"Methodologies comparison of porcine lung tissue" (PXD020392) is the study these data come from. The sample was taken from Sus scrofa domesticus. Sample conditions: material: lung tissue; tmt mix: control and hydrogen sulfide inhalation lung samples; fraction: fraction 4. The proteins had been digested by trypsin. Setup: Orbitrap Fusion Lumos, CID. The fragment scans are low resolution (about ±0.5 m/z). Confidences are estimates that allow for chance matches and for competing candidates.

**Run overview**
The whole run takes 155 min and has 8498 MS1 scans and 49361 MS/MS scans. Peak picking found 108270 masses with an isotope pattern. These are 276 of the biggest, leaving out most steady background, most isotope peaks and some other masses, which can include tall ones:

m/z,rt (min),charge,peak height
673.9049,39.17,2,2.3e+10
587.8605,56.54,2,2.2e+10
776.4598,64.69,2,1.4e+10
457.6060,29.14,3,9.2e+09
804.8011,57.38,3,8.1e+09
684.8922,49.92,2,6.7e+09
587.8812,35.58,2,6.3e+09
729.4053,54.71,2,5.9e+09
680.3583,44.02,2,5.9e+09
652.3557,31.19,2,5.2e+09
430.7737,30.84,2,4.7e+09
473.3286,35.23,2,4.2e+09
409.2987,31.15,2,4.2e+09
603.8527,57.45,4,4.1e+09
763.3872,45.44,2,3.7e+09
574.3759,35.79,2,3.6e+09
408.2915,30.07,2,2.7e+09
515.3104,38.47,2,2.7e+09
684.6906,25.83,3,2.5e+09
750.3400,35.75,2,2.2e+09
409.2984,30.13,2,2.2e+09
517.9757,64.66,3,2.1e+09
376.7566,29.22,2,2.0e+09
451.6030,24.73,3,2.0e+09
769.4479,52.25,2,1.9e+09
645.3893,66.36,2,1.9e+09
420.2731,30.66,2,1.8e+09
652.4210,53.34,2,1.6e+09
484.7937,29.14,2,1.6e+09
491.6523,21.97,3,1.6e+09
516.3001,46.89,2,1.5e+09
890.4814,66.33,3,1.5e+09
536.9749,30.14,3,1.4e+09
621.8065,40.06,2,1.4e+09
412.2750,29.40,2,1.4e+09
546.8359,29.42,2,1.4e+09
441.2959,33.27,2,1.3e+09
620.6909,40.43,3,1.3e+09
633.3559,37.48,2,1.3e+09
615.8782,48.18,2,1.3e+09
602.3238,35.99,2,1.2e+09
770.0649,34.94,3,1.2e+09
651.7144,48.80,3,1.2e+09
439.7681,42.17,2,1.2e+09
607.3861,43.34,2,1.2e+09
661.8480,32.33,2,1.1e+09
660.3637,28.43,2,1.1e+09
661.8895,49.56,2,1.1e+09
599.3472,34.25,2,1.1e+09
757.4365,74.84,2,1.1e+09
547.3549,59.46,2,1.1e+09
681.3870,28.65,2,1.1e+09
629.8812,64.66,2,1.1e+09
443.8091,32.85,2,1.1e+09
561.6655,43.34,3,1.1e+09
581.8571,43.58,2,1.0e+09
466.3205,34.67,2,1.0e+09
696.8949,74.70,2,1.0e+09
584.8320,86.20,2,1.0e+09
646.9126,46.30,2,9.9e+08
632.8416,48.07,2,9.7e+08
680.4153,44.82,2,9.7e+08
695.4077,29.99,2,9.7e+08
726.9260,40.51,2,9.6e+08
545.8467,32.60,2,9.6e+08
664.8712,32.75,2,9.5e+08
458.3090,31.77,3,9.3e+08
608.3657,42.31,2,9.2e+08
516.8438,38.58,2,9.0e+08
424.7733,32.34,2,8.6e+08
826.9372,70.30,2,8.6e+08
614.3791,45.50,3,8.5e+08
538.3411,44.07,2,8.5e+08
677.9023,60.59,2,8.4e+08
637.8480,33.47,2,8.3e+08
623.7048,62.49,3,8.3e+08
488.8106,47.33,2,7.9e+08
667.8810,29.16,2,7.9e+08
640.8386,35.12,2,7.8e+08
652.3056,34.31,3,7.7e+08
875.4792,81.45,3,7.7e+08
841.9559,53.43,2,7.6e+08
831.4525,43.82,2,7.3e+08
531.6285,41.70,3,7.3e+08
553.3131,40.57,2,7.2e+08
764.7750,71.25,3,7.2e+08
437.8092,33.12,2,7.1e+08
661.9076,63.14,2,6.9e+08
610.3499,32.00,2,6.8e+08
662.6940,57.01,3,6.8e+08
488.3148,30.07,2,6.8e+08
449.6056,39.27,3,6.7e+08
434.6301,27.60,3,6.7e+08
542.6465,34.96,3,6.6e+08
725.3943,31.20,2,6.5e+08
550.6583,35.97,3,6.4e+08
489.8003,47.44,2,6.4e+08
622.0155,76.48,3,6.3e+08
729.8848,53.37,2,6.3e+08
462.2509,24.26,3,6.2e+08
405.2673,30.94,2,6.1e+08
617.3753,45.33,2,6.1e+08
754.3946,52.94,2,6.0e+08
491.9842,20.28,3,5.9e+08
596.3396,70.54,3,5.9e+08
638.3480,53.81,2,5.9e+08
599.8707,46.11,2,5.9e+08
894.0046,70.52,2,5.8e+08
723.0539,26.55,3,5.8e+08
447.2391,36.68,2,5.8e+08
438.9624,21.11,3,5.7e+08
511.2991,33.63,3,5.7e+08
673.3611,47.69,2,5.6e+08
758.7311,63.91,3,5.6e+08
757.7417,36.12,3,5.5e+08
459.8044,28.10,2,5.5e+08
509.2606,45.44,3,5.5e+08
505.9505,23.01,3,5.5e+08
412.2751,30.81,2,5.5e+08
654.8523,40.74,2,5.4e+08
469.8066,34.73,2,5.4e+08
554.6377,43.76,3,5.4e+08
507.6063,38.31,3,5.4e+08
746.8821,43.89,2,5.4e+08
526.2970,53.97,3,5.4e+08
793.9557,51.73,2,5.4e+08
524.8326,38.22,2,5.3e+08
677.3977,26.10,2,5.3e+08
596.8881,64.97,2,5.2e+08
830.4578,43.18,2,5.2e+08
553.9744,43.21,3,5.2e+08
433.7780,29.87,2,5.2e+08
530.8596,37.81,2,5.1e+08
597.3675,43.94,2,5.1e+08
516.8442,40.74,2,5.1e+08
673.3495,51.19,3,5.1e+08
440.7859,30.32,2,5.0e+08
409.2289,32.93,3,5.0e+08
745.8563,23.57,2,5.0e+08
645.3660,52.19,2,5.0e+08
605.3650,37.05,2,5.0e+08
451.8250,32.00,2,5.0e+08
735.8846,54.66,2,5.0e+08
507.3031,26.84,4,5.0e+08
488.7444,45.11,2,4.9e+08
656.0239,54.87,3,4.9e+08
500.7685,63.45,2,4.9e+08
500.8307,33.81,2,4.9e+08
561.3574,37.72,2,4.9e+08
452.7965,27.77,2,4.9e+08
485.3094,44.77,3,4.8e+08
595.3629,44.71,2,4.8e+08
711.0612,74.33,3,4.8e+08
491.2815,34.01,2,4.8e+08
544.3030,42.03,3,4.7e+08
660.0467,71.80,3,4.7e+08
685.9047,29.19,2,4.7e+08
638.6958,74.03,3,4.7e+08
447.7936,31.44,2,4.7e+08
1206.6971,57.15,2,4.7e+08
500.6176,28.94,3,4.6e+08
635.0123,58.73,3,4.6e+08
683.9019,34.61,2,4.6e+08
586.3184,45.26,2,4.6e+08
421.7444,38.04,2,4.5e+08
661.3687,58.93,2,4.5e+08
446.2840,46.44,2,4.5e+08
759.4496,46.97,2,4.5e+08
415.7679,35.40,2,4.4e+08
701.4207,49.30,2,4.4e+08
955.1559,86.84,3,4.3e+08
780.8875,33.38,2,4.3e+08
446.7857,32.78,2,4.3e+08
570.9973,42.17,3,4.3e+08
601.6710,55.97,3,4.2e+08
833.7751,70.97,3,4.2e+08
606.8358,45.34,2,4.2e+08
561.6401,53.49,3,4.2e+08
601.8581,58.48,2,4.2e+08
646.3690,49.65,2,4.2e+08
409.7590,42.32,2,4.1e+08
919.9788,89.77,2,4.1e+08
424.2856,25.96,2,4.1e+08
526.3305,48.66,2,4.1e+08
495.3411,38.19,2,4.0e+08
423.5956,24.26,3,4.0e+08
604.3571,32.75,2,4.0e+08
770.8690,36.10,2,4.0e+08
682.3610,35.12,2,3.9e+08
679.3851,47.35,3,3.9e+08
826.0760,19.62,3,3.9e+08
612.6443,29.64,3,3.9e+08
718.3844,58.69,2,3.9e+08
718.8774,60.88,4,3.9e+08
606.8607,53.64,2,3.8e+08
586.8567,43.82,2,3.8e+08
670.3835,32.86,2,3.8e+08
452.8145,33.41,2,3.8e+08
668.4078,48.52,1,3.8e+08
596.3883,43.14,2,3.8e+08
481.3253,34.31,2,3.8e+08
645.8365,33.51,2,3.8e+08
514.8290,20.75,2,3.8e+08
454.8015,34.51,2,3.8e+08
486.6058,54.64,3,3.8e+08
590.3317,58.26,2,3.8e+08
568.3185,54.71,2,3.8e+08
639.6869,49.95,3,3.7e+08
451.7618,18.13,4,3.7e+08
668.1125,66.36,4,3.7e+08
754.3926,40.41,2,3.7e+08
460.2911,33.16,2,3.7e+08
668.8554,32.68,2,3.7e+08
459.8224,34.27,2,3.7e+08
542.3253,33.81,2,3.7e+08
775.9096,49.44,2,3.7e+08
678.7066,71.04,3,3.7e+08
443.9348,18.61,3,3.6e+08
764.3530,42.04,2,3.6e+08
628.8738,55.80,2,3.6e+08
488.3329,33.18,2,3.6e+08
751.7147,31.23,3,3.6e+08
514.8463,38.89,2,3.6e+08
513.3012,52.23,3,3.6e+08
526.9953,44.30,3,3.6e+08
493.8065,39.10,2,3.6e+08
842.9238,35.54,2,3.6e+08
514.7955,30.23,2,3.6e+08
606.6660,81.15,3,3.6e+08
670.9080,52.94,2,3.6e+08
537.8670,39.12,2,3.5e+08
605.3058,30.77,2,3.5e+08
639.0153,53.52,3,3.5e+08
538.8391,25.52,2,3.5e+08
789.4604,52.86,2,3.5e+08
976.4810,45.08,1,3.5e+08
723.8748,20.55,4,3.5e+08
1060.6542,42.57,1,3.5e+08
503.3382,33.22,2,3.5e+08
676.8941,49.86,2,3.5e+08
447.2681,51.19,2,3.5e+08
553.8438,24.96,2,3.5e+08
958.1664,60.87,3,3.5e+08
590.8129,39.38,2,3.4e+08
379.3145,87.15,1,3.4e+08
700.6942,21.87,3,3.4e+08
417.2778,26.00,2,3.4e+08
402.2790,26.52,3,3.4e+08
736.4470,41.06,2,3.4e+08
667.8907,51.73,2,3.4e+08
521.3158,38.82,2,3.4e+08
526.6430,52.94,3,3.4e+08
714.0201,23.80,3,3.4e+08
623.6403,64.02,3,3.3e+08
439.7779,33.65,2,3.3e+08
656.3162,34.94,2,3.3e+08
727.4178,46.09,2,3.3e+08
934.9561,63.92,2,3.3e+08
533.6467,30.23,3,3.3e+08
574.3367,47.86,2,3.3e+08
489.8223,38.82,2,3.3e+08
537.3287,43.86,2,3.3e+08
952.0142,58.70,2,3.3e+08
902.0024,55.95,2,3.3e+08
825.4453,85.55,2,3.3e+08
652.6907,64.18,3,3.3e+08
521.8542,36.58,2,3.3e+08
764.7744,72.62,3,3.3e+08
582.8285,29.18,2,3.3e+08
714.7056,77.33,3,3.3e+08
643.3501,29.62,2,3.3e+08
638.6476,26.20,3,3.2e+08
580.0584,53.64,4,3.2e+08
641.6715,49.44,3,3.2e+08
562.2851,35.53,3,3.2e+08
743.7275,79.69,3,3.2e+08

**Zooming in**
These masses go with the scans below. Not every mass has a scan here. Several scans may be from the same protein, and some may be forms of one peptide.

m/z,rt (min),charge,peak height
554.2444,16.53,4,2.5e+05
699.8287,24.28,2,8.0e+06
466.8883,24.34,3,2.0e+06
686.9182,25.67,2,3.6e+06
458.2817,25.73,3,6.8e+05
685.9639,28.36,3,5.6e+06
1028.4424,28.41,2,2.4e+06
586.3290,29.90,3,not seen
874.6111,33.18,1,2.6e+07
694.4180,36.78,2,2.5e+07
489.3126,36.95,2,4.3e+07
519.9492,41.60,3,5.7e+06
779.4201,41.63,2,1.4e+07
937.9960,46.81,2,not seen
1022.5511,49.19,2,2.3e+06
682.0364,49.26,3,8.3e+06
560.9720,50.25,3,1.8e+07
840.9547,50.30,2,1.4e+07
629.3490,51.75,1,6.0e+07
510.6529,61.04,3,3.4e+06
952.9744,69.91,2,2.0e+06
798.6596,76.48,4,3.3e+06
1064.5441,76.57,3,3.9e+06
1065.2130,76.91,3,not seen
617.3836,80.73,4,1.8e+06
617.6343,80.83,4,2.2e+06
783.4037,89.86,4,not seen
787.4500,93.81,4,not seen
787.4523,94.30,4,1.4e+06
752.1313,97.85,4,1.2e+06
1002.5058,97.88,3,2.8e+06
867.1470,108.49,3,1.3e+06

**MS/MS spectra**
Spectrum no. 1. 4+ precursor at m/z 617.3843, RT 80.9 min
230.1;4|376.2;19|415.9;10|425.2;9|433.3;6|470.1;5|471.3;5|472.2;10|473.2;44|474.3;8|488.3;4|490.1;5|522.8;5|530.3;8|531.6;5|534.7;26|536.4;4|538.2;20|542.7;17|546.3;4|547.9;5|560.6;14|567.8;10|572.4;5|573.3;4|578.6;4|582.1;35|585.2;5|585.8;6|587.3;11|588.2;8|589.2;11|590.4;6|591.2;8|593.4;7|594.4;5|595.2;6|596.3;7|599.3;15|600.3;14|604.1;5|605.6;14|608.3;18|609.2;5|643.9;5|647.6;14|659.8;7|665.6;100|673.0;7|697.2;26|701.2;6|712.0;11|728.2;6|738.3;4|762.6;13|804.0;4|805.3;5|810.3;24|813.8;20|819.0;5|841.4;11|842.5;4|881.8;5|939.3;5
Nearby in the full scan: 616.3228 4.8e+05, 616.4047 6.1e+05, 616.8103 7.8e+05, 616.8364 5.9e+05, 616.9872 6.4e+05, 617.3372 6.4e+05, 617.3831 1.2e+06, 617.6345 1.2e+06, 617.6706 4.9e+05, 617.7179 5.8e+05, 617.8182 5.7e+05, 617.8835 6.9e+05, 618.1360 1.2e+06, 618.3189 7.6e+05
Matched peaks: 376.2 is y1, 473.2 is y2, 415.9 is y3^2, 472.2 is y4^2, 587.3 is y6^2, 643.9 is y7^2, 813.8 is y10^2, 542.7 is y10^3, 728.2 is b4, 841.4 is b5, 534.7 is b7^2, 647.6 is b9^2, 712.0 is b10^2, 762.6 is b11^2, 582.1 is b8-H2O^2 or b3-H2O, 474.3 is y2 iso1, 842.5 is b5 iso1
Sequences that fit:
#1 [TMT6plex]-LQEQLPELLETIK[TMT6plex]PK[TMT6plex] 0.99

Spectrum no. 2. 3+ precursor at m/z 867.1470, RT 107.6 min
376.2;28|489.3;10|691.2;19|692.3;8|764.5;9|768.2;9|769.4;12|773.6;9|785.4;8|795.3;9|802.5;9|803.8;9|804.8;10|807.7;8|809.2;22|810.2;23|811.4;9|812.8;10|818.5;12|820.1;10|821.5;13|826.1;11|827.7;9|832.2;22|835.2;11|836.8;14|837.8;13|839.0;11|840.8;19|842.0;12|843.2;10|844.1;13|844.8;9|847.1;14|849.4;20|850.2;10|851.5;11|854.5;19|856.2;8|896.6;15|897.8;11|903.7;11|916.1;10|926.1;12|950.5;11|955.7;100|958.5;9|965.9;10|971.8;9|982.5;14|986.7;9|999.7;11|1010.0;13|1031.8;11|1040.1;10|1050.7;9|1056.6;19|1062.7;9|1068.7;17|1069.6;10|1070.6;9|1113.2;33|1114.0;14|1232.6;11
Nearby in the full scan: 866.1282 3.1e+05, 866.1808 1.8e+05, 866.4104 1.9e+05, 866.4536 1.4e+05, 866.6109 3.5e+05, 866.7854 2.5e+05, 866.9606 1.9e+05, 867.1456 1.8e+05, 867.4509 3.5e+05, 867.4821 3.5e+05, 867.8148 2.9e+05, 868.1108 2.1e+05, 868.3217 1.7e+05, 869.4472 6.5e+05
Matched peaks: 376.2 is y1, 489.3 is y2, 691.2 is y4, 854.5 is y5, 982.5 is y6, 916.1 is y13^2, 769.4 is b5, 1068.7 is b8, 1050.7 is b8-H2O, 692.3 is y4 iso1, 1069.6 is b8 iso1
Sequences that fit:
#1 [TMT6plex]-LLTIVADLYEQEQYSDLK[TMT6plex] 0.99

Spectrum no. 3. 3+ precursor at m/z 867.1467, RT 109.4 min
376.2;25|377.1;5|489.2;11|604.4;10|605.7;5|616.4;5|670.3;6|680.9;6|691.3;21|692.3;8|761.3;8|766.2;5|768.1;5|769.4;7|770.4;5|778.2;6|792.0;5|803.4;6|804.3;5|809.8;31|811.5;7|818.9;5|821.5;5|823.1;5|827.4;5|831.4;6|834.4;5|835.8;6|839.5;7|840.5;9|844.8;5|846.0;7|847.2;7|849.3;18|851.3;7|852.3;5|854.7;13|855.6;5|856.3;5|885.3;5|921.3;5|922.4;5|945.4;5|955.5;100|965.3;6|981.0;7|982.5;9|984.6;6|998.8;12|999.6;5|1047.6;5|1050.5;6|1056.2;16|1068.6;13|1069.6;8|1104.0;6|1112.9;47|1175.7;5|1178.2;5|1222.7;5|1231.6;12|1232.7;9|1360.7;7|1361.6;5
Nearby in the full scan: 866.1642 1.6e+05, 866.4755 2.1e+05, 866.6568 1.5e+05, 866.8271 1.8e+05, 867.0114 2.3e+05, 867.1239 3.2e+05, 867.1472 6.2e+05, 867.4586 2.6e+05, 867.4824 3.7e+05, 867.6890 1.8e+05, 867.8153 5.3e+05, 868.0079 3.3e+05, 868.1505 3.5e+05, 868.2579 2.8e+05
The same precursor as scan 2, but 2 min later. Recurring here: scan 2's b5, b8, y1, y2, y4 and y6.
Matched peaks: 376.2 is y1, 489.2 is y2, 604.4 is y3, 691.3 is y4, 982.5 is y6, 823.1 is y11^2, 769.4 is b5, 840.5 is b6, 1068.6 is b8, 1231.6 is b9, 616.4 is b9^2, 1360.7 is b10, 680.9 is b10^2, 809.8 is b12^2, 998.8 is b15^2, 1056.2 is b16^2, 1112.9 is b17^2, 955.5 is b7 or b14^2, 377.1 is y1 iso1, 692.3 is y4 iso1, 1069.6 is b8 iso1, 1232.7 is b9 iso1, 1361.6 is b10 iso1
Sequences that fit:
#1 [TMT6plex]-LLTIVADLYEQEQYSDLK[TMT6plex] 0.99

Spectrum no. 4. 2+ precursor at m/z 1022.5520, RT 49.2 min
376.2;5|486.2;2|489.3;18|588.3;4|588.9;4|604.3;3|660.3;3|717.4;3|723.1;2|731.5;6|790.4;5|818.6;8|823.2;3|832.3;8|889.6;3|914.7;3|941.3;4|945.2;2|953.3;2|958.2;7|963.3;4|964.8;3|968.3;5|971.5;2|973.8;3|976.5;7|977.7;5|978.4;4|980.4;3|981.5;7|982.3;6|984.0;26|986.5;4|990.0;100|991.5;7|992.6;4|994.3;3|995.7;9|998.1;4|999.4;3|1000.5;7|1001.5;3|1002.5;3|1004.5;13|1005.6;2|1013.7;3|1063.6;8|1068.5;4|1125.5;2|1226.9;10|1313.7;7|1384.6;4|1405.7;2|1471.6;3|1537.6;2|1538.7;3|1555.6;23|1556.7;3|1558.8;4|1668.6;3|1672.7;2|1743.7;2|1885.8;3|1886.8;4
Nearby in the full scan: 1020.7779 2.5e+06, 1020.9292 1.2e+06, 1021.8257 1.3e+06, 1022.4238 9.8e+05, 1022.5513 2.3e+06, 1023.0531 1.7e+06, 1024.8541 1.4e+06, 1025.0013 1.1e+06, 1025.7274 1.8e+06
Matched peaks: 376.2 is y1, 489.3 is y2, 604.3 is y3, 717.4 is y4, 818.6 is y5, 976.5 is y7, 1063.6 is y8, 1226.9 is y9, 1313.7 is y10, 1384.6 is y11, 1558.8 is y13, 1672.7 is y14, 1743.7 is y15, 486.2 is b3, 660.3 is b5, 731.5 is b6, 981.5 is b8, 1068.5 is b9, 1125.5 is b10, 1555.6 is b14, 1668.6 is b15, 963.3 is b8-H2O, 1537.6 is b14-H2O, 1538.7 is b14-NH3, 790.4 is a7, 1013.7 is p-H2O^2, 977.7 is y7 iso1, 1556.7 is b14 iso1
Sequences that fit:
#1 [TMT6plex]-AANSSASYSGTTLDLK[TMT6plex] 0.99

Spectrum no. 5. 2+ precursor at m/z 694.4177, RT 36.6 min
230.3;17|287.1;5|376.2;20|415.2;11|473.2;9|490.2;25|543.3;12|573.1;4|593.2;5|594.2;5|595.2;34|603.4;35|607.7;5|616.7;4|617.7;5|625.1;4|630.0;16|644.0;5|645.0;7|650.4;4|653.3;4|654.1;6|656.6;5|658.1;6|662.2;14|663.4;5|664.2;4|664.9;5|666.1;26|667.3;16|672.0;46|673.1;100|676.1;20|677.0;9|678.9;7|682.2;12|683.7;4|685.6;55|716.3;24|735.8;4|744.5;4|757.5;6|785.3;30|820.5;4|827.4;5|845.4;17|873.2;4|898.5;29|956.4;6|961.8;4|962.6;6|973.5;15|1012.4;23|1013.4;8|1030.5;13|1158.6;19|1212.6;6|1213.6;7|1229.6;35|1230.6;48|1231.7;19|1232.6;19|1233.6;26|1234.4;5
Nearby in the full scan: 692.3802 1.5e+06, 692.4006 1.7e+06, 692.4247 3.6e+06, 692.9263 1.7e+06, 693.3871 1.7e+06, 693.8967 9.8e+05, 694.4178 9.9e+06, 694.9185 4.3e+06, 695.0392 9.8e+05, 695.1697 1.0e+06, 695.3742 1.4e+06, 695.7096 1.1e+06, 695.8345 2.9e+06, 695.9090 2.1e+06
Matched peaks: 376.2 is y1, 490.2 is y2, 603.4 is y3, 716.3 is y4, 845.4 is y5, 973.5 is y6, 287.1 is b1, 415.2 is b2, 543.3 is b3, 785.3 is b5, 898.5 is b6, 1012.4 is b7, 473.2 is y2-NH3, 827.4 is y5-H2O, 956.4 is y6-NH3, 685.6 is p-H2O^2, 1013.4 is b7 iso1
Sequences that fit:
#1 [TMT6plex]-GQQEILNK[TMT6plex] 0.99

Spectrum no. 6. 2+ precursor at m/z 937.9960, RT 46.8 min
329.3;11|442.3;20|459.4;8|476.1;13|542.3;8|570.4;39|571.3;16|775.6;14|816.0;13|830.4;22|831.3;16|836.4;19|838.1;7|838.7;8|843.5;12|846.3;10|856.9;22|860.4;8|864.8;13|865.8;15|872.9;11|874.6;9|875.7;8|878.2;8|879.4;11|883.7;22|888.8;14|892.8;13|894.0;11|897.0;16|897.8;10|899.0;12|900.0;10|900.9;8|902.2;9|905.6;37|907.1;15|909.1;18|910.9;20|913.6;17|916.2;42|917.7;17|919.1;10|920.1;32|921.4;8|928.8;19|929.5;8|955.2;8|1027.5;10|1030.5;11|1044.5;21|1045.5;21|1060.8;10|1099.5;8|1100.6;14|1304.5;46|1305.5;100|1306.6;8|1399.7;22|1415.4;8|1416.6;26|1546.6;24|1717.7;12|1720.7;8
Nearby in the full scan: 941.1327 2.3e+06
Matched peaks: 476.1 is y4, 1044.5 is y10, 1304.5 is y12, 329.3 is b1, 442.3 is b2, 570.4 is b3, 830.4 is b5, 1099.5 is b8, 929.5 is y9-H2O, 542.3 is a3, 571.3 is b3 iso1
Sequences that fit:
#1 [TMT6plex]-VLQPYPATPSDTEAR via the M+1 peak 0.70

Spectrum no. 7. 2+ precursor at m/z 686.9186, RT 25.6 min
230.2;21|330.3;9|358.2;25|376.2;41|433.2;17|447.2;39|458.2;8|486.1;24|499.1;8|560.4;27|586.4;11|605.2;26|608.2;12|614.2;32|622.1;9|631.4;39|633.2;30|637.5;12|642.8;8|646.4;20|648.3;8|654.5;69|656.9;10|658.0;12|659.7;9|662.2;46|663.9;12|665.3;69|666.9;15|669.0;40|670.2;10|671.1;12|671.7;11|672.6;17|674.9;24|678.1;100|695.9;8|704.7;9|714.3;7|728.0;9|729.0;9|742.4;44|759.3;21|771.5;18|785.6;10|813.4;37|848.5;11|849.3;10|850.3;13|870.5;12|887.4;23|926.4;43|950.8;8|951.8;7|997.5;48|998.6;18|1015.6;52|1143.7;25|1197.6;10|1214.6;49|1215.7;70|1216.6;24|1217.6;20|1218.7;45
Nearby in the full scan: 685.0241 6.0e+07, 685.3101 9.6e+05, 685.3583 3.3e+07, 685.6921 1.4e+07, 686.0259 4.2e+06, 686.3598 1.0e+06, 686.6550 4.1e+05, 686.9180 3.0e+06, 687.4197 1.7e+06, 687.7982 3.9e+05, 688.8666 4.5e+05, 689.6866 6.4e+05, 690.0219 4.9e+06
Matched peaks: 376.2 is y1, 447.2 is y2, 560.4 is y3, 631.4 is y4, 759.3 is y5, 887.4 is y6, 1015.6 is y7, 486.1 is b2, 614.2 is b3, 742.4 is b4, 813.4 is b5, 926.4 is b6, 997.5 is b7, 330.3 is a1, 458.2 is a2, 586.4 is a3, 714.3 is a4, 358.2 is b1 or y1-H2O, 678.1 is p-H2O^2, 998.6 is b7 iso1
Sequences that fit:
#1 [TMT6plex]-QQQQALAK[TMT6plex] 0.99

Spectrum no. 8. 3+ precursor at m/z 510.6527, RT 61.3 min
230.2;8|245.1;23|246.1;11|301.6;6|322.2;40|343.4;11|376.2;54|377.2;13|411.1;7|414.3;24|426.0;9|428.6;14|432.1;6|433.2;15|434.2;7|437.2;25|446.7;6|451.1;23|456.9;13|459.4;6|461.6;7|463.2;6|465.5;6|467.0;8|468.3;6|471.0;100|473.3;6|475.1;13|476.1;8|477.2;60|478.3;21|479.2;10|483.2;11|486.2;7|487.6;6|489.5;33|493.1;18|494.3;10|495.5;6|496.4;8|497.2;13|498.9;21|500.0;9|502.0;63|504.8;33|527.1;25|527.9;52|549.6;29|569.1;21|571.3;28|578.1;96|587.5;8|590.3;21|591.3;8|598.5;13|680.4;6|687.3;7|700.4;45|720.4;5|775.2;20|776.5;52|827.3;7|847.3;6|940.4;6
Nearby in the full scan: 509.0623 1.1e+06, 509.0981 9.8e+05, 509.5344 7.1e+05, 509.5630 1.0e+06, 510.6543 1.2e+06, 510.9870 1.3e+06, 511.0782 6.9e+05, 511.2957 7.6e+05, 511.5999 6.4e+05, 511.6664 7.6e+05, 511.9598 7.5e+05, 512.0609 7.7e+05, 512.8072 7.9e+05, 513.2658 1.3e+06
Matched peaks: -
Sequences that fit: unidentified

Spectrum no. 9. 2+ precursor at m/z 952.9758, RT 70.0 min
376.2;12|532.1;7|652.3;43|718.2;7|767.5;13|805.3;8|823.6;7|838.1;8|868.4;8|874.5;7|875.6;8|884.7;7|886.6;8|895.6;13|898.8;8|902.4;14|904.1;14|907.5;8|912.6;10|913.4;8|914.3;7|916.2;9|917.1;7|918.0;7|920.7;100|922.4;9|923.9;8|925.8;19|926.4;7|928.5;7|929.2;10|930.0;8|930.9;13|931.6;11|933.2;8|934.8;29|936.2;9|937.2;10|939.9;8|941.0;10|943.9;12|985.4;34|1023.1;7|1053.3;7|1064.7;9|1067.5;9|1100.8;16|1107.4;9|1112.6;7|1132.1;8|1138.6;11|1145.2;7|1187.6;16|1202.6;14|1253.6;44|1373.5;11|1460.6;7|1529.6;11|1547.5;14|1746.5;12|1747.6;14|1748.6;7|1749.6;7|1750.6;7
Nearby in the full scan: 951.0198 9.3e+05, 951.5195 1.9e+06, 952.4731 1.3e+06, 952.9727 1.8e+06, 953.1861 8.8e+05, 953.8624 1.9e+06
Matched peaks: 376.2 is y1, 652.3 is y3, 767.5 is y4, 985.4 is y6, 1100.8 is y7, 1187.6 is y8, 1373.5 is y9, 1460.6 is y10, 1547.5 is y11, 532.1 is b3, 718.2 is b4, 805.3 is b5, 920.7 is b6, 1067.5 is b7, 1138.6 is b8, 1253.6 is b9, 1529.6 is b11, 902.4 is b6-H2O, 943.9 is p-H2O^2
Sequences that fit:
#1 [TMT6plex]-QSSWSDFADFEK[TMT6plex] 0.99

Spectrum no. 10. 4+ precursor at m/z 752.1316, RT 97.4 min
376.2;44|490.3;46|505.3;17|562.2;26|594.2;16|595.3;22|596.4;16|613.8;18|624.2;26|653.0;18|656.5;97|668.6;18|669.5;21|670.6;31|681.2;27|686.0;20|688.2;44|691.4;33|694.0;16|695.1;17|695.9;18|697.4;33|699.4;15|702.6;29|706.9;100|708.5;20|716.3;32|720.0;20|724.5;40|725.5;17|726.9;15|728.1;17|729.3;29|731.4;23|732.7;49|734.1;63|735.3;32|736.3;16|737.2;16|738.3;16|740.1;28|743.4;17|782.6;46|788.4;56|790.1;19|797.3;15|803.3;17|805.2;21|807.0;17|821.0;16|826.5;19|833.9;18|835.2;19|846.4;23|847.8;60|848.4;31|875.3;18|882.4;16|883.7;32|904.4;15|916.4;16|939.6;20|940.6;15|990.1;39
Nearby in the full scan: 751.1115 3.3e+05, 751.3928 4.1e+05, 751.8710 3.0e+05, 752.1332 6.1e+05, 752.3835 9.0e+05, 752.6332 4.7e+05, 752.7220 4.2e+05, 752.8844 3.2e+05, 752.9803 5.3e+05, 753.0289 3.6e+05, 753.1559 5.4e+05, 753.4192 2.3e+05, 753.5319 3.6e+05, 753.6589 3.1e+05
Matched peaks: 688.2 is y7, 803.3 is y8, 706.9 is y15^2, 807.0 is y17^2, 848.4 is b13^2, 656.5 is y14^2 or b4
Sequences that fit:
#1 [TMT6plex]-ALLELQEYFGSLTPPGAGEDPSGQGSR 0.90

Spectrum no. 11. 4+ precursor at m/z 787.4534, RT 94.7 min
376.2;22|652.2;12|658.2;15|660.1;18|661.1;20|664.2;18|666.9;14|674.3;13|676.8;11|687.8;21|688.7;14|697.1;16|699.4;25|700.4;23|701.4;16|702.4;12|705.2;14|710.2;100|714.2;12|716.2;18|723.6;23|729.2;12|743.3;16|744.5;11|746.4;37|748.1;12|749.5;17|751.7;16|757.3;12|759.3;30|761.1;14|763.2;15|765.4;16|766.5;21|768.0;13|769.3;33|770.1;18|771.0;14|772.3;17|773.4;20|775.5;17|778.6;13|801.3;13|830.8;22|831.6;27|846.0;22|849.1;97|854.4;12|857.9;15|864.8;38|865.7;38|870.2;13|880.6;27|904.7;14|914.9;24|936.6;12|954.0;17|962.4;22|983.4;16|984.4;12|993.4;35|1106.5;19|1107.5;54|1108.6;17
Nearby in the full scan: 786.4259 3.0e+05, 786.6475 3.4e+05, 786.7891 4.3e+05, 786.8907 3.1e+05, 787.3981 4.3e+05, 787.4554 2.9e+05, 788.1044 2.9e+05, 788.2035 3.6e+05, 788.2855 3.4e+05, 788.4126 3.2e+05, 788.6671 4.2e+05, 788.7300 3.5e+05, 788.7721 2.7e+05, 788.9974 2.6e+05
Matched peaks: 376.2 is y1, 746.4 is y5, 864.8 is y14^2, 723.6 is b5, 710.2 is b11^2
Sequences that fit:
#1 [TMT6plex]-IVPIAIQLNQVPGDENPIFLPSDAK[TMT6plex] 0.90

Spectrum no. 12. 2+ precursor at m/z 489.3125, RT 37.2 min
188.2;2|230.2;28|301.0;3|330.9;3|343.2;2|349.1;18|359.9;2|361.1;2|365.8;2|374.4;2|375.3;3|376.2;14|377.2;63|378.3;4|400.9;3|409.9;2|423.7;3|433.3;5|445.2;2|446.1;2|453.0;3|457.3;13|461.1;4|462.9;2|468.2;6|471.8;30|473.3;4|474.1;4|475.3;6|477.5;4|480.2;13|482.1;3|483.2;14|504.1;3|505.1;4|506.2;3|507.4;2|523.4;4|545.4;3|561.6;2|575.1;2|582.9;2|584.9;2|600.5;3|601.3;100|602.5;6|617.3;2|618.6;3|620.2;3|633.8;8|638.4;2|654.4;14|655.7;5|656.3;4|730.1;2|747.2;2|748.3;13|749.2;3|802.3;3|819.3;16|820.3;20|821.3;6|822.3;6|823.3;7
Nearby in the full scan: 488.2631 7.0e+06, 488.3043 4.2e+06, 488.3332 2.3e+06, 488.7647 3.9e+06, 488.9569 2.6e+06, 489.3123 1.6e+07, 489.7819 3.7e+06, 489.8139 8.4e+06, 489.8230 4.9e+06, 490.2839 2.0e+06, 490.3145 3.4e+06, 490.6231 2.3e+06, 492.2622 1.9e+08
Matched peaks: -
Sequences that fit: unidentified

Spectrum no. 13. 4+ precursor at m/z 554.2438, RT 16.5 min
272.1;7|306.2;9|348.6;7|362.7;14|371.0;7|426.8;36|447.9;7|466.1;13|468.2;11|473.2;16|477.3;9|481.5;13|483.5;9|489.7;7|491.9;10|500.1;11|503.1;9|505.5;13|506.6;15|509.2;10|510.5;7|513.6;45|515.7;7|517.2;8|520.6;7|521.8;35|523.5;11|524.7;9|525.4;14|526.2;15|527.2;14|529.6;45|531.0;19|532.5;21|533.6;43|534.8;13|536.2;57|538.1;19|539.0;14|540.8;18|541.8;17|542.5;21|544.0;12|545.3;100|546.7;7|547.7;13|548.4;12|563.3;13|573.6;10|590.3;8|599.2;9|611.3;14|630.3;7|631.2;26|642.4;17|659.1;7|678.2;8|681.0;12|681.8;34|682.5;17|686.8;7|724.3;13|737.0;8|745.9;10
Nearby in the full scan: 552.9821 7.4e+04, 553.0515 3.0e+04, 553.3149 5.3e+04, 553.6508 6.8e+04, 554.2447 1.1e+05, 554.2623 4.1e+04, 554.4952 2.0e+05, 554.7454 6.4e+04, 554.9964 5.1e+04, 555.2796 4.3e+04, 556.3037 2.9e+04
Matched peaks: 272.1 is y2, 509.2 is y9^2, 631.2 is y11^2, 681.8 is y12^2, 745.9 is y13^2, 611.3 is b3, 306.2 is b3^2, 724.3 is b4, 362.7 is b4^2, 426.8 is b5^2, 477.3 is b6^2, 466.1 is y4 or y8^2
Sequences that fit:
#1 [TMT6plex]-HEDLQTDESSM[Oxidation]DDGHPR 0.99

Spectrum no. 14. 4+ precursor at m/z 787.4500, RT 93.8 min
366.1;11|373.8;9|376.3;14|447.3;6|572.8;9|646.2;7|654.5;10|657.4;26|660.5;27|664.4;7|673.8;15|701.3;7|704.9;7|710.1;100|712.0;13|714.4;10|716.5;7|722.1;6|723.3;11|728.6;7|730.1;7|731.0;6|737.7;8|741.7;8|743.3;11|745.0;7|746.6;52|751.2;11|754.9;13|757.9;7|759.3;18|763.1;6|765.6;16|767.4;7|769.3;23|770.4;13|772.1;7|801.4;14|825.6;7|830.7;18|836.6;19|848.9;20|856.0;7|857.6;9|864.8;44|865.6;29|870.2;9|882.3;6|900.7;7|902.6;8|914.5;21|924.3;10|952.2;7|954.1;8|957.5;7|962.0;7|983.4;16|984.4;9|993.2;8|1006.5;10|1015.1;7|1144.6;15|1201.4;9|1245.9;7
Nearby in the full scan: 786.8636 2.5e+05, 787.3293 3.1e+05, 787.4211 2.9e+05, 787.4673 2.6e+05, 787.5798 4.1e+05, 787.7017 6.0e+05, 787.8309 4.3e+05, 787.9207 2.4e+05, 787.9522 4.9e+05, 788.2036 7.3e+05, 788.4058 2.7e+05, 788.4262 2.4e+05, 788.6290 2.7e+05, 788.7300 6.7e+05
Same precursor as scan 11. Recurring here: scan 11's b5, b11^2, y1, y5 and y14^2.
Matched peaks: 376.3 is y1, 447.3 is y2, 746.6 is y5, 373.8 is y5^2, 1006.5 is y7, 864.8 is y14^2, 914.5 is y15^2, 723.3 is b5, 836.6 is b6, 710.1 is b11^2, 1144.6 is b19^2, 1201.4 is b20^2, 856.0 is y14-H2O^2
Sequences that fit:
#1 [TMT6plex]-IVPIAIQLNQVPGDENPIFLPSDAK[TMT6plex] 0.90

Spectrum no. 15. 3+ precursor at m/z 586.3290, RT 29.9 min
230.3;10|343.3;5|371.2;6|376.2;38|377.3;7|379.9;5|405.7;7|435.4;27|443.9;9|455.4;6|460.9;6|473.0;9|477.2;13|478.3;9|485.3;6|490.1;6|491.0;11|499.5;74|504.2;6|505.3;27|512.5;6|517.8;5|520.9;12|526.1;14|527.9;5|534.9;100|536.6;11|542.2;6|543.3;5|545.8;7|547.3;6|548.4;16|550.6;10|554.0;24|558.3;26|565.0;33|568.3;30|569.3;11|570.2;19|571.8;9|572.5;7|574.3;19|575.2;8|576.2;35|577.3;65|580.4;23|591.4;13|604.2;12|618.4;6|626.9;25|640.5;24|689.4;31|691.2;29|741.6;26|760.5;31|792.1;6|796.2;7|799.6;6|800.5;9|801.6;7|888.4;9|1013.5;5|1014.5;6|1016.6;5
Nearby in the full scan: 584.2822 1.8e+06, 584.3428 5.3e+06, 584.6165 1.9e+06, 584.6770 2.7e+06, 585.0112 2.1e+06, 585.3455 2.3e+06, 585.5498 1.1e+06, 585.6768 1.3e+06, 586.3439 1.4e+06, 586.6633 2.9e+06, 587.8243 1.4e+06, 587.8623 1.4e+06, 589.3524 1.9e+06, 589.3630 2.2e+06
Matched peaks: 376.2 is y1, 505.3 is y2, 576.2 is y3, 689.4 is y4, 760.5 is y5, 888.4 is y6, 1016.6 is y7, 577.3 is y8^2, 604.2 is b3, 371.2 is b4^2, 435.4 is b5^2, 499.5 is b6^2, 534.9 is b7^2, 591.4 is b8^2, 626.9 is b9^2, 691.2 is b10^2, 558.3 is y3-H2O, 568.3 is y8-H2O^2, 580.4 is p-H2O^3, 377.3 is y1 iso1
Sequences that fit:
#1 [TMT6plex]-NPYHQQALAEK[TMT6plex] 0.99

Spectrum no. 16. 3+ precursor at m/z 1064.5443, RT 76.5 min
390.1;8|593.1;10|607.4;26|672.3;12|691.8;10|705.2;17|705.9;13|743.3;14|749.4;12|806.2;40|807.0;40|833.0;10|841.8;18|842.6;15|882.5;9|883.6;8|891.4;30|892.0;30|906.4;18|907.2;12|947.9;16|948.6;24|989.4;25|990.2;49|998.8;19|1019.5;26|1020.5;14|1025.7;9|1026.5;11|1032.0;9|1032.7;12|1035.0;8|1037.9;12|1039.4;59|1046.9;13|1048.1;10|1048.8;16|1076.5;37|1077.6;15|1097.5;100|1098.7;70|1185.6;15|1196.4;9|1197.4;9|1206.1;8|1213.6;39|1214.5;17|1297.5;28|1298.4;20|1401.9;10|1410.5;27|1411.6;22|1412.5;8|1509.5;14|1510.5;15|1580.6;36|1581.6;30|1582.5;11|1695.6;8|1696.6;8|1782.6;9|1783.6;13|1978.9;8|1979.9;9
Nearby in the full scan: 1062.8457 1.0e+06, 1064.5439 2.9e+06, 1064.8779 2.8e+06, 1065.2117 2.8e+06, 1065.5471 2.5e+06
Matched peaks: 390.1 is y3, 1097.5 is y9, 1196.4 is y10, 1297.5 is y11, 1410.5 is y12, 1580.6 is y14, 892.0 is y16^2, 1978.9 is y18, 990.2 is y18^2, 672.3 is b4, 743.3 is b5, 906.4 is b6, 1019.5 is b7, 1076.5 is b8, 607.4 is b9^2, 806.2 is b13^2, 841.8 is b14^2, 891.4 is b15^2, 947.9 is b16^2, 998.8 is b17^2, 1401.9 is b24^2, 833.0 is b14-H2O^2, 882.5 is b15-H2O^2, 1039.4 is b18-H2O^2 or b18-NH3^2, 1213.6 is b9 or b21^2, 907.2 is b6 iso1, 1020.5 is b7 iso1, 1077.6 is b8 iso1, 1298.4 is y11 iso1, 1411.6 is y12 iso1, 1581.6 is y14 iso1, 1979.9 is y18 iso1
Sequences that fit:
#1 [TMT6plex]-EIAEAYLGHPVSN[Deamidated]AVITVPAYFNDSQR 0.90

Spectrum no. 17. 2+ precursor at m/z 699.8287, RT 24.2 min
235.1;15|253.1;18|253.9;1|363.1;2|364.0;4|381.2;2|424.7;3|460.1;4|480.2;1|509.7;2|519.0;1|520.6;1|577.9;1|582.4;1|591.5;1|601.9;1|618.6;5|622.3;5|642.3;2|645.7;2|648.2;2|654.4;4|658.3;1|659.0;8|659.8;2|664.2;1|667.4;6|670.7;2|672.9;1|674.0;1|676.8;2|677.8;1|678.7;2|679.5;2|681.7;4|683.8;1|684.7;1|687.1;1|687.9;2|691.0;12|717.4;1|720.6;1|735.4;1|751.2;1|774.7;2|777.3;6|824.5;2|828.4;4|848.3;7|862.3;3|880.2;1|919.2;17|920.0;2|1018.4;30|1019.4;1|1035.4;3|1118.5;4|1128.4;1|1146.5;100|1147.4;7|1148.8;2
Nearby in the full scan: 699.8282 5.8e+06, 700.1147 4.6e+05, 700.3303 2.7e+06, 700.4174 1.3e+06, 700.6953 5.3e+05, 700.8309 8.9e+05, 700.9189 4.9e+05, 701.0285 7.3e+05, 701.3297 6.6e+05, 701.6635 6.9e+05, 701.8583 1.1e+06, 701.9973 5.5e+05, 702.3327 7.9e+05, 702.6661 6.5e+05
Matched peaks: 253.1 is y2, 622.3 is y6, 777.3 is b4, 848.3 is b5, 919.2 is b6, 1018.4 is b7, 1146.5 is b8, 235.1 is y2-H2O, 363.1 is y3-H2O, 364.0 is y3-NH3, 862.3 is y8-H2O, 1118.5 is a8, 691.0 is p-H2O^2, 1019.4 is b7 iso1, 1147.4 is b8 iso1
Sequences that fit:
#1 [TMT6plex]-C[Carbamidomethyl]EEEAAVQPH 0.99

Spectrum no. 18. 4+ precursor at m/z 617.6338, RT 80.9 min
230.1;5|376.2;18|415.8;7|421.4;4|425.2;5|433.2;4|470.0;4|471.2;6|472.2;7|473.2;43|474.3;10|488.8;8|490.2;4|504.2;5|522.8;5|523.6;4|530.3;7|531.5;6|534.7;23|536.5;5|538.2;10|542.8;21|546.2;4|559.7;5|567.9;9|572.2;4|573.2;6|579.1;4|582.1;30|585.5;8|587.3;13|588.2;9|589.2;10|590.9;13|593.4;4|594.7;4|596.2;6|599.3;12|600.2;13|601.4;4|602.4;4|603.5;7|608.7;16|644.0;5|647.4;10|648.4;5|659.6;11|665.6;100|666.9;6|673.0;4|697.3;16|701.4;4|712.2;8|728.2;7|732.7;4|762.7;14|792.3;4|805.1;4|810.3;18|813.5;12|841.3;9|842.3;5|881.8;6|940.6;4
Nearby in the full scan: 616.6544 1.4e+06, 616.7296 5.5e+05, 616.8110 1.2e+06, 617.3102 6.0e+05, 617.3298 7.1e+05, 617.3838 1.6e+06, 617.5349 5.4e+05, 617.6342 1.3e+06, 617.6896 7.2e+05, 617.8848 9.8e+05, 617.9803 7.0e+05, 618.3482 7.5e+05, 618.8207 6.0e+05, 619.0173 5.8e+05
Matched peaks: 376.2 is y1, 473.2 is y2, 587.3 is y6^2, 644.0 is y7^2, 542.8 is y10^3, 471.2 is b2, 600.2 is b3, 728.2 is b4, 841.3 is b5, 534.7 is b7^2, 590.9 is b8^2, 647.4 is b9^2, 712.2 is b10^2, 762.7 is b11^2, 572.2 is a3, 582.1 is b8-H2O^2 or b3-H2O, 813.5 is y10^2 or y3-NH3, 474.3 is y2 iso1, 842.3 is b5 iso1
Sequences that fit:
#1 [TMT6plex]-LQEQLPELLETIK[TMT6plex]PK[TMT6plex] via the M+1 peak 0.99

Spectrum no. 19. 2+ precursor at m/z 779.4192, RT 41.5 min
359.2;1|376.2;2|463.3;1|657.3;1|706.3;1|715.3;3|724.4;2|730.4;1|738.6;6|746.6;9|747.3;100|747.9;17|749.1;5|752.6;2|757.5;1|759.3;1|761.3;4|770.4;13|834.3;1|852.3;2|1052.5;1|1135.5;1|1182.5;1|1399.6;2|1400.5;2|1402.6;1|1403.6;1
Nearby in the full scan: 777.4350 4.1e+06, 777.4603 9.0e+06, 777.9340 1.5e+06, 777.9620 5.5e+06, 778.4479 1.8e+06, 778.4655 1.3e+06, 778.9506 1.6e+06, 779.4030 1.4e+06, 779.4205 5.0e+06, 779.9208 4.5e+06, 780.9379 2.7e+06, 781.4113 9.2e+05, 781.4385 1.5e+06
Matched peaks: 376.2 is y1, 463.3 is y2, 770.4 is p-H2O^2
Sequences that fit:
#1 [TMT6plex]-EM[Oxidation]SIQNFSK[TMT6plex] 0.90

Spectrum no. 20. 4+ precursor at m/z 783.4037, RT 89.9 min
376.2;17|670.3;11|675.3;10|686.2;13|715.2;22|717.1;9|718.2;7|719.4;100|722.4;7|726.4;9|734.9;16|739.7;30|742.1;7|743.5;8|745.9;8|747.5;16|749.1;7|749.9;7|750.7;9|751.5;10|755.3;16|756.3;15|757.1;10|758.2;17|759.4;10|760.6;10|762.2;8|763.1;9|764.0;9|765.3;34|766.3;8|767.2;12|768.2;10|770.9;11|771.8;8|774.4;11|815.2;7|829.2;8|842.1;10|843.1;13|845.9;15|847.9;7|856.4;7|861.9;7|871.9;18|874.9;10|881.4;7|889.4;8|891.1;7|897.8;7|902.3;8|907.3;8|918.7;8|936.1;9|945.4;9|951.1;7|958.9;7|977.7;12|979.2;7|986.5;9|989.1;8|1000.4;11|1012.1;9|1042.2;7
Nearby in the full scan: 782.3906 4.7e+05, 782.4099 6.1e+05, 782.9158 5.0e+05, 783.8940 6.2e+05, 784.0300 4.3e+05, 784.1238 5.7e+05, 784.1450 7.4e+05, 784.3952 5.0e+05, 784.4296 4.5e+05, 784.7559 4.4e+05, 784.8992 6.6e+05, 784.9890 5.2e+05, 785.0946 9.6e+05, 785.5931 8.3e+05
Matched peaks: -
Sequences that fit: unidentified

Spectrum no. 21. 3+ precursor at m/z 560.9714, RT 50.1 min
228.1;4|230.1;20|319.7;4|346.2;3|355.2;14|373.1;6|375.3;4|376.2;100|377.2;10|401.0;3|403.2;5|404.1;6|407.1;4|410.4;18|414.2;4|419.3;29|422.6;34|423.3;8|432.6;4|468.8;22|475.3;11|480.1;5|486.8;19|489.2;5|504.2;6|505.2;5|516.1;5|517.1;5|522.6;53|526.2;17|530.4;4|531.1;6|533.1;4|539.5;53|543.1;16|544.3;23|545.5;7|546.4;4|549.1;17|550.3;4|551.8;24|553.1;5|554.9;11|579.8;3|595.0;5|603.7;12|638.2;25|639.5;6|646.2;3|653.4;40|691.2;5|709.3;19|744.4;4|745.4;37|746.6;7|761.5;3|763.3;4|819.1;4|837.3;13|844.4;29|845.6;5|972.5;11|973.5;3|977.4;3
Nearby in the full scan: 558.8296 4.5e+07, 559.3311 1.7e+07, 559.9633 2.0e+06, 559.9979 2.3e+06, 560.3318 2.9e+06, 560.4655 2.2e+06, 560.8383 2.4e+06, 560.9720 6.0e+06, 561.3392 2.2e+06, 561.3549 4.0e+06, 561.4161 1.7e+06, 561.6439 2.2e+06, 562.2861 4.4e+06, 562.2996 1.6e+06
Matched peaks: 376.2 is y1, 638.2 is y3, 709.3 is y4, 355.2 is y4^2, 837.3 is y5, 419.3 is y5^2, 468.8 is y6^2, 549.1 is b3, 646.2 is b4, 745.4 is b5, 373.1 is b5^2, 844.4 is b6, 422.6 is b6^2, 972.5 is b7, 486.8 is b7^2, 522.6 is b8^2, 579.8 is b9^2, 410.4 is y5-H2O^2, 554.9 is p-H2O^3, 845.6 is b6 iso1, 973.5 is b7 iso1
Sequences that fit:
#1 [TMT6plex]-FGDPVVQADM[Oxidation]K[TMT6plex] 0.99

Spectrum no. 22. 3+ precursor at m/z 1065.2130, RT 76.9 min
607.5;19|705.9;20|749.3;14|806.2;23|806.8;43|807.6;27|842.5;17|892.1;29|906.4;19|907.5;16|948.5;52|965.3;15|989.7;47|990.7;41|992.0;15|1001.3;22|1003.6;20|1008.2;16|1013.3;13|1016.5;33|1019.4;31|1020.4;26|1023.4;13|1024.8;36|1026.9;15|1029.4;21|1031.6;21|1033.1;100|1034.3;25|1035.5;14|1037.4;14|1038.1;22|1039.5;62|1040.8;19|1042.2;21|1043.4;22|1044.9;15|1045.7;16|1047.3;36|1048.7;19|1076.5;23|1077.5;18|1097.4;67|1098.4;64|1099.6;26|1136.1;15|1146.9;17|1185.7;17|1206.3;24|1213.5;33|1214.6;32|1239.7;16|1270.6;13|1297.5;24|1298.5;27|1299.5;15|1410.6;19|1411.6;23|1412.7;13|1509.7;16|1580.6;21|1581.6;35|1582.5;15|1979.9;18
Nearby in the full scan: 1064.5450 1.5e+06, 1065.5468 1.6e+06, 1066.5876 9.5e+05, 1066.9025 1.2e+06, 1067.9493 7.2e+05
Matched peaks: 1097.4 is y9, 1297.5 is y11, 1410.6 is y12, 1509.7 is y13, 1580.6 is y14, 892.1 is y16^2, 906.4 is b6, 1019.4 is b7, 1076.5 is b8, 607.5 is b9^2, 806.8 is b13^2, 948.5 is b16^2, 749.3 is y6-NH3 or b12^2, 989.7 is y18^2 or b17-H2O^2, 1039.5 is b18-H2O^2 or b18-NH3^2, 1213.5 is b9 or b21^2, 1077.5 is b8 iso1
Sequences that fit:
#1 [TMT6plex]-EIAEAYLGHPVSN[Deamidated]AVITVPAYFNDSQR via the M+2 peak 0.30
#2 [TMT6plex]-EIAEAYLGHPVSNAVITVPAYFN[Deamidated]DSQR via the M+2 peak 0.30
#3 [TMT6plex]-EIAEAYLGHPVSNAVITVPAYFNDSQ[Deamidated]R via the M+2 peak 0.05

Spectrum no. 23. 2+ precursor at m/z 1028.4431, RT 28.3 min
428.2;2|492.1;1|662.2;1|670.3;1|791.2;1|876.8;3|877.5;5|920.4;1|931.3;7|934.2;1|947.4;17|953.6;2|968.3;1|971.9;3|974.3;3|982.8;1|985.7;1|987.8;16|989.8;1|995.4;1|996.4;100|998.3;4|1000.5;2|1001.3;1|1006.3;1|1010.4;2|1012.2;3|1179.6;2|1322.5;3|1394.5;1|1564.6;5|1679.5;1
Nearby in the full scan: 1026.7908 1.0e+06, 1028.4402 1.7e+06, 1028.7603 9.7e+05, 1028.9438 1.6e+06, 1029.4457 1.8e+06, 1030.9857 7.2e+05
Matched peaks: 1322.5 is y10, 1564.6 is y12
Sequences that fit:
#1 [TMT6plex]-M[Oxidation]DLENC[Carbamidomethyl]QEEEQETR 0.90

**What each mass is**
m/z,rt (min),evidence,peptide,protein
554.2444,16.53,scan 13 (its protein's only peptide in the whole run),[TMT6plex]-HEDLQTDESSM[Oxidation]DDGHPR,RANBP (rests on one peptide)
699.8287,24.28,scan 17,[TMT6plex]-C[Carbamidomethyl]EEEAAVQPH,LIM and calponin homology domains 1 (A0A8D0W1T0)
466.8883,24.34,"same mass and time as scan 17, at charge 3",[TMT6plex]-C[Carbamidomethyl]EEEAAVQPH,LIM and calponin homology domains 1 (A0A8D0W1T0)
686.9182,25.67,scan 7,[TMT6plex]-QQQQALAK[TMT6plex],MPO
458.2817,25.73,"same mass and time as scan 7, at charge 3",[TMT6plex]-QQQQALAK[TMT6plex],MPO
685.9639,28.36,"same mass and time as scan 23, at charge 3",[TMT6plex]-M[Oxidation]DLENC[Carbamidomethyl]QEEEQETR,LIM and calponin homology domains 1 (A0A8D0W1T0)
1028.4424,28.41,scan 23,[TMT6plex]-M[Oxidation]DLENC[Carbamidomethyl]QEEEQETR,LIM and calponin homology domains 1 (A0A8D0W1T0)
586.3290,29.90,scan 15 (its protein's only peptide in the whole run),[TMT6plex]-NPYHQQALAEK[TMT6plex],GEMIN4 (rests on one peptide)
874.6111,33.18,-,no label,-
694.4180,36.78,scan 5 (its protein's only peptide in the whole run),[TMT6plex]-GQQEILNK[TMT6plex],MX2 (rests on one peptide)
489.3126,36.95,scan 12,no label,-
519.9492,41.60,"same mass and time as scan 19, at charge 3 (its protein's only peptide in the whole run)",[TMT6plex]-EM[Oxidation]SIQNFSK[TMT6plex],CD34 (rests on one peptide)
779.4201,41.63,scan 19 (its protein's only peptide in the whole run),[TMT6plex]-EM[Oxidation]SIQNFSK[TMT6plex],CD34 (rests on one peptide)
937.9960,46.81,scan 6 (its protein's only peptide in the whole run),[TMT6plex]-VLQPYPATPSDTEAR via the M+1 peak (uncertain),"GEMIN4, if the peptide is right (rests on one peptide)"
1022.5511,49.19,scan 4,[TMT6plex]-AANSSASYSGTTLDLK[TMT6plex],LIM and calponin homology domains 1 (A0A8D0W1T0)
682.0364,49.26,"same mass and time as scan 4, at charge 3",[TMT6plex]-AANSSASYSGTTLDLK[TMT6plex],LIM and calponin homology domains 1 (A0A8D0W1T0)
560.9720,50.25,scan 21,[TMT6plex]-FGDPVVQADM[Oxidation]K[TMT6plex],HSPA1B
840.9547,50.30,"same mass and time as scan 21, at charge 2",[TMT6plex]-FGDPVVQADM[Oxidation]K[TMT6plex],HSPA1B
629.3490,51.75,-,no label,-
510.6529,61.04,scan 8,no label,-
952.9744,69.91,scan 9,[TMT6plex]-QSSWSDFADFEK[TMT6plex],Polyunsaturated fatty acid 5-lipoxygenase (A0A480QV34)
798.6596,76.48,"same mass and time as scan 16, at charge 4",[TMT6plex]-EIAEAYLGHPVSN[Deamidated]AVITVPAYFNDSQR,HSPA1B
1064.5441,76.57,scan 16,[TMT6plex]-EIAEAYLGHPVSN[Deamidated]AVITVPAYFNDSQR,HSPA1B
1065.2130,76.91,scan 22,[TMT6plex]-EIAEAYLGHPVSN[Deamidated]AVITVPAYFNDSQR via the M+2 peak (only a guess),"HSPA1B, if the peptide is right"
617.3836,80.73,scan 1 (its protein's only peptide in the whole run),[TMT6plex]-LQEQLPELLETIK[TMT6plex]PK[TMT6plex],Conserved oligomeric Golgi complex subunit 2 (A0A480LUP9) (rests on one peptide)
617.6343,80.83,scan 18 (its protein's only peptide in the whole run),[TMT6plex]-LQEQLPELLETIK[TMT6plex]PK[TMT6plex] via the M+1 peak,Conserved oligomeric Golgi complex subunit 2 (A0A480LUP9) (rests on one peptide)
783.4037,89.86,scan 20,no label,-
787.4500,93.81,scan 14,[TMT6plex]-IVPIAIQLNQVPGDENPIFLPSDAK[TMT6plex],Polyunsaturated fatty acid 5-lipoxygenase (A0A480QV34)
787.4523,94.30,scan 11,[TMT6plex]-IVPIAIQLNQVPGDENPIFLPSDAK[TMT6plex],Polyunsaturated fatty acid 5-lipoxygenase (A0A480QV34)
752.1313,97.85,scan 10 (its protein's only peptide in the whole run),[TMT6plex]-ALLELQEYFGSLTPPGAGEDPSGQGSR,Inosine triphosphatase (A0A8D1E2K6) (rests on one peptide)
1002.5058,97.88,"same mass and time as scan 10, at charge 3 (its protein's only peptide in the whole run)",[TMT6plex]-ALLELQEYFGSLTPPGAGEDPSGQGSR,Inosine triphosphatase (A0A8D1E2K6) (rests on one peptide)
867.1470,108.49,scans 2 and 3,[TMT6plex]-LLTIVADLYEQEQYSDLK[TMT6plex],Rabankyrin-5 (A0A480XWR3)

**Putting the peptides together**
- Scans 4, 17 and 23: 3 peptides of LIM and calponin homology domains 1 (A0A8D0W1T0). These scans cover residues 136-151, 879-888 and 1403-1416 of its 1629 residues.
- Scans 9, 11 and 14: 2 peptides of Polyunsaturated fatty acid 5-lipoxygenase (A0A480QV34). These scans cover residues 199-210 and 321-345 of its 674 residues.
- Scans 16 and 21: 2 peptides of Heat shock 70 kDa protein 1B (HSPA1B, Q6S4N2). These scans cover residues 78-88 and 129-155 of its 641 residues. Scan 22 may belong here too.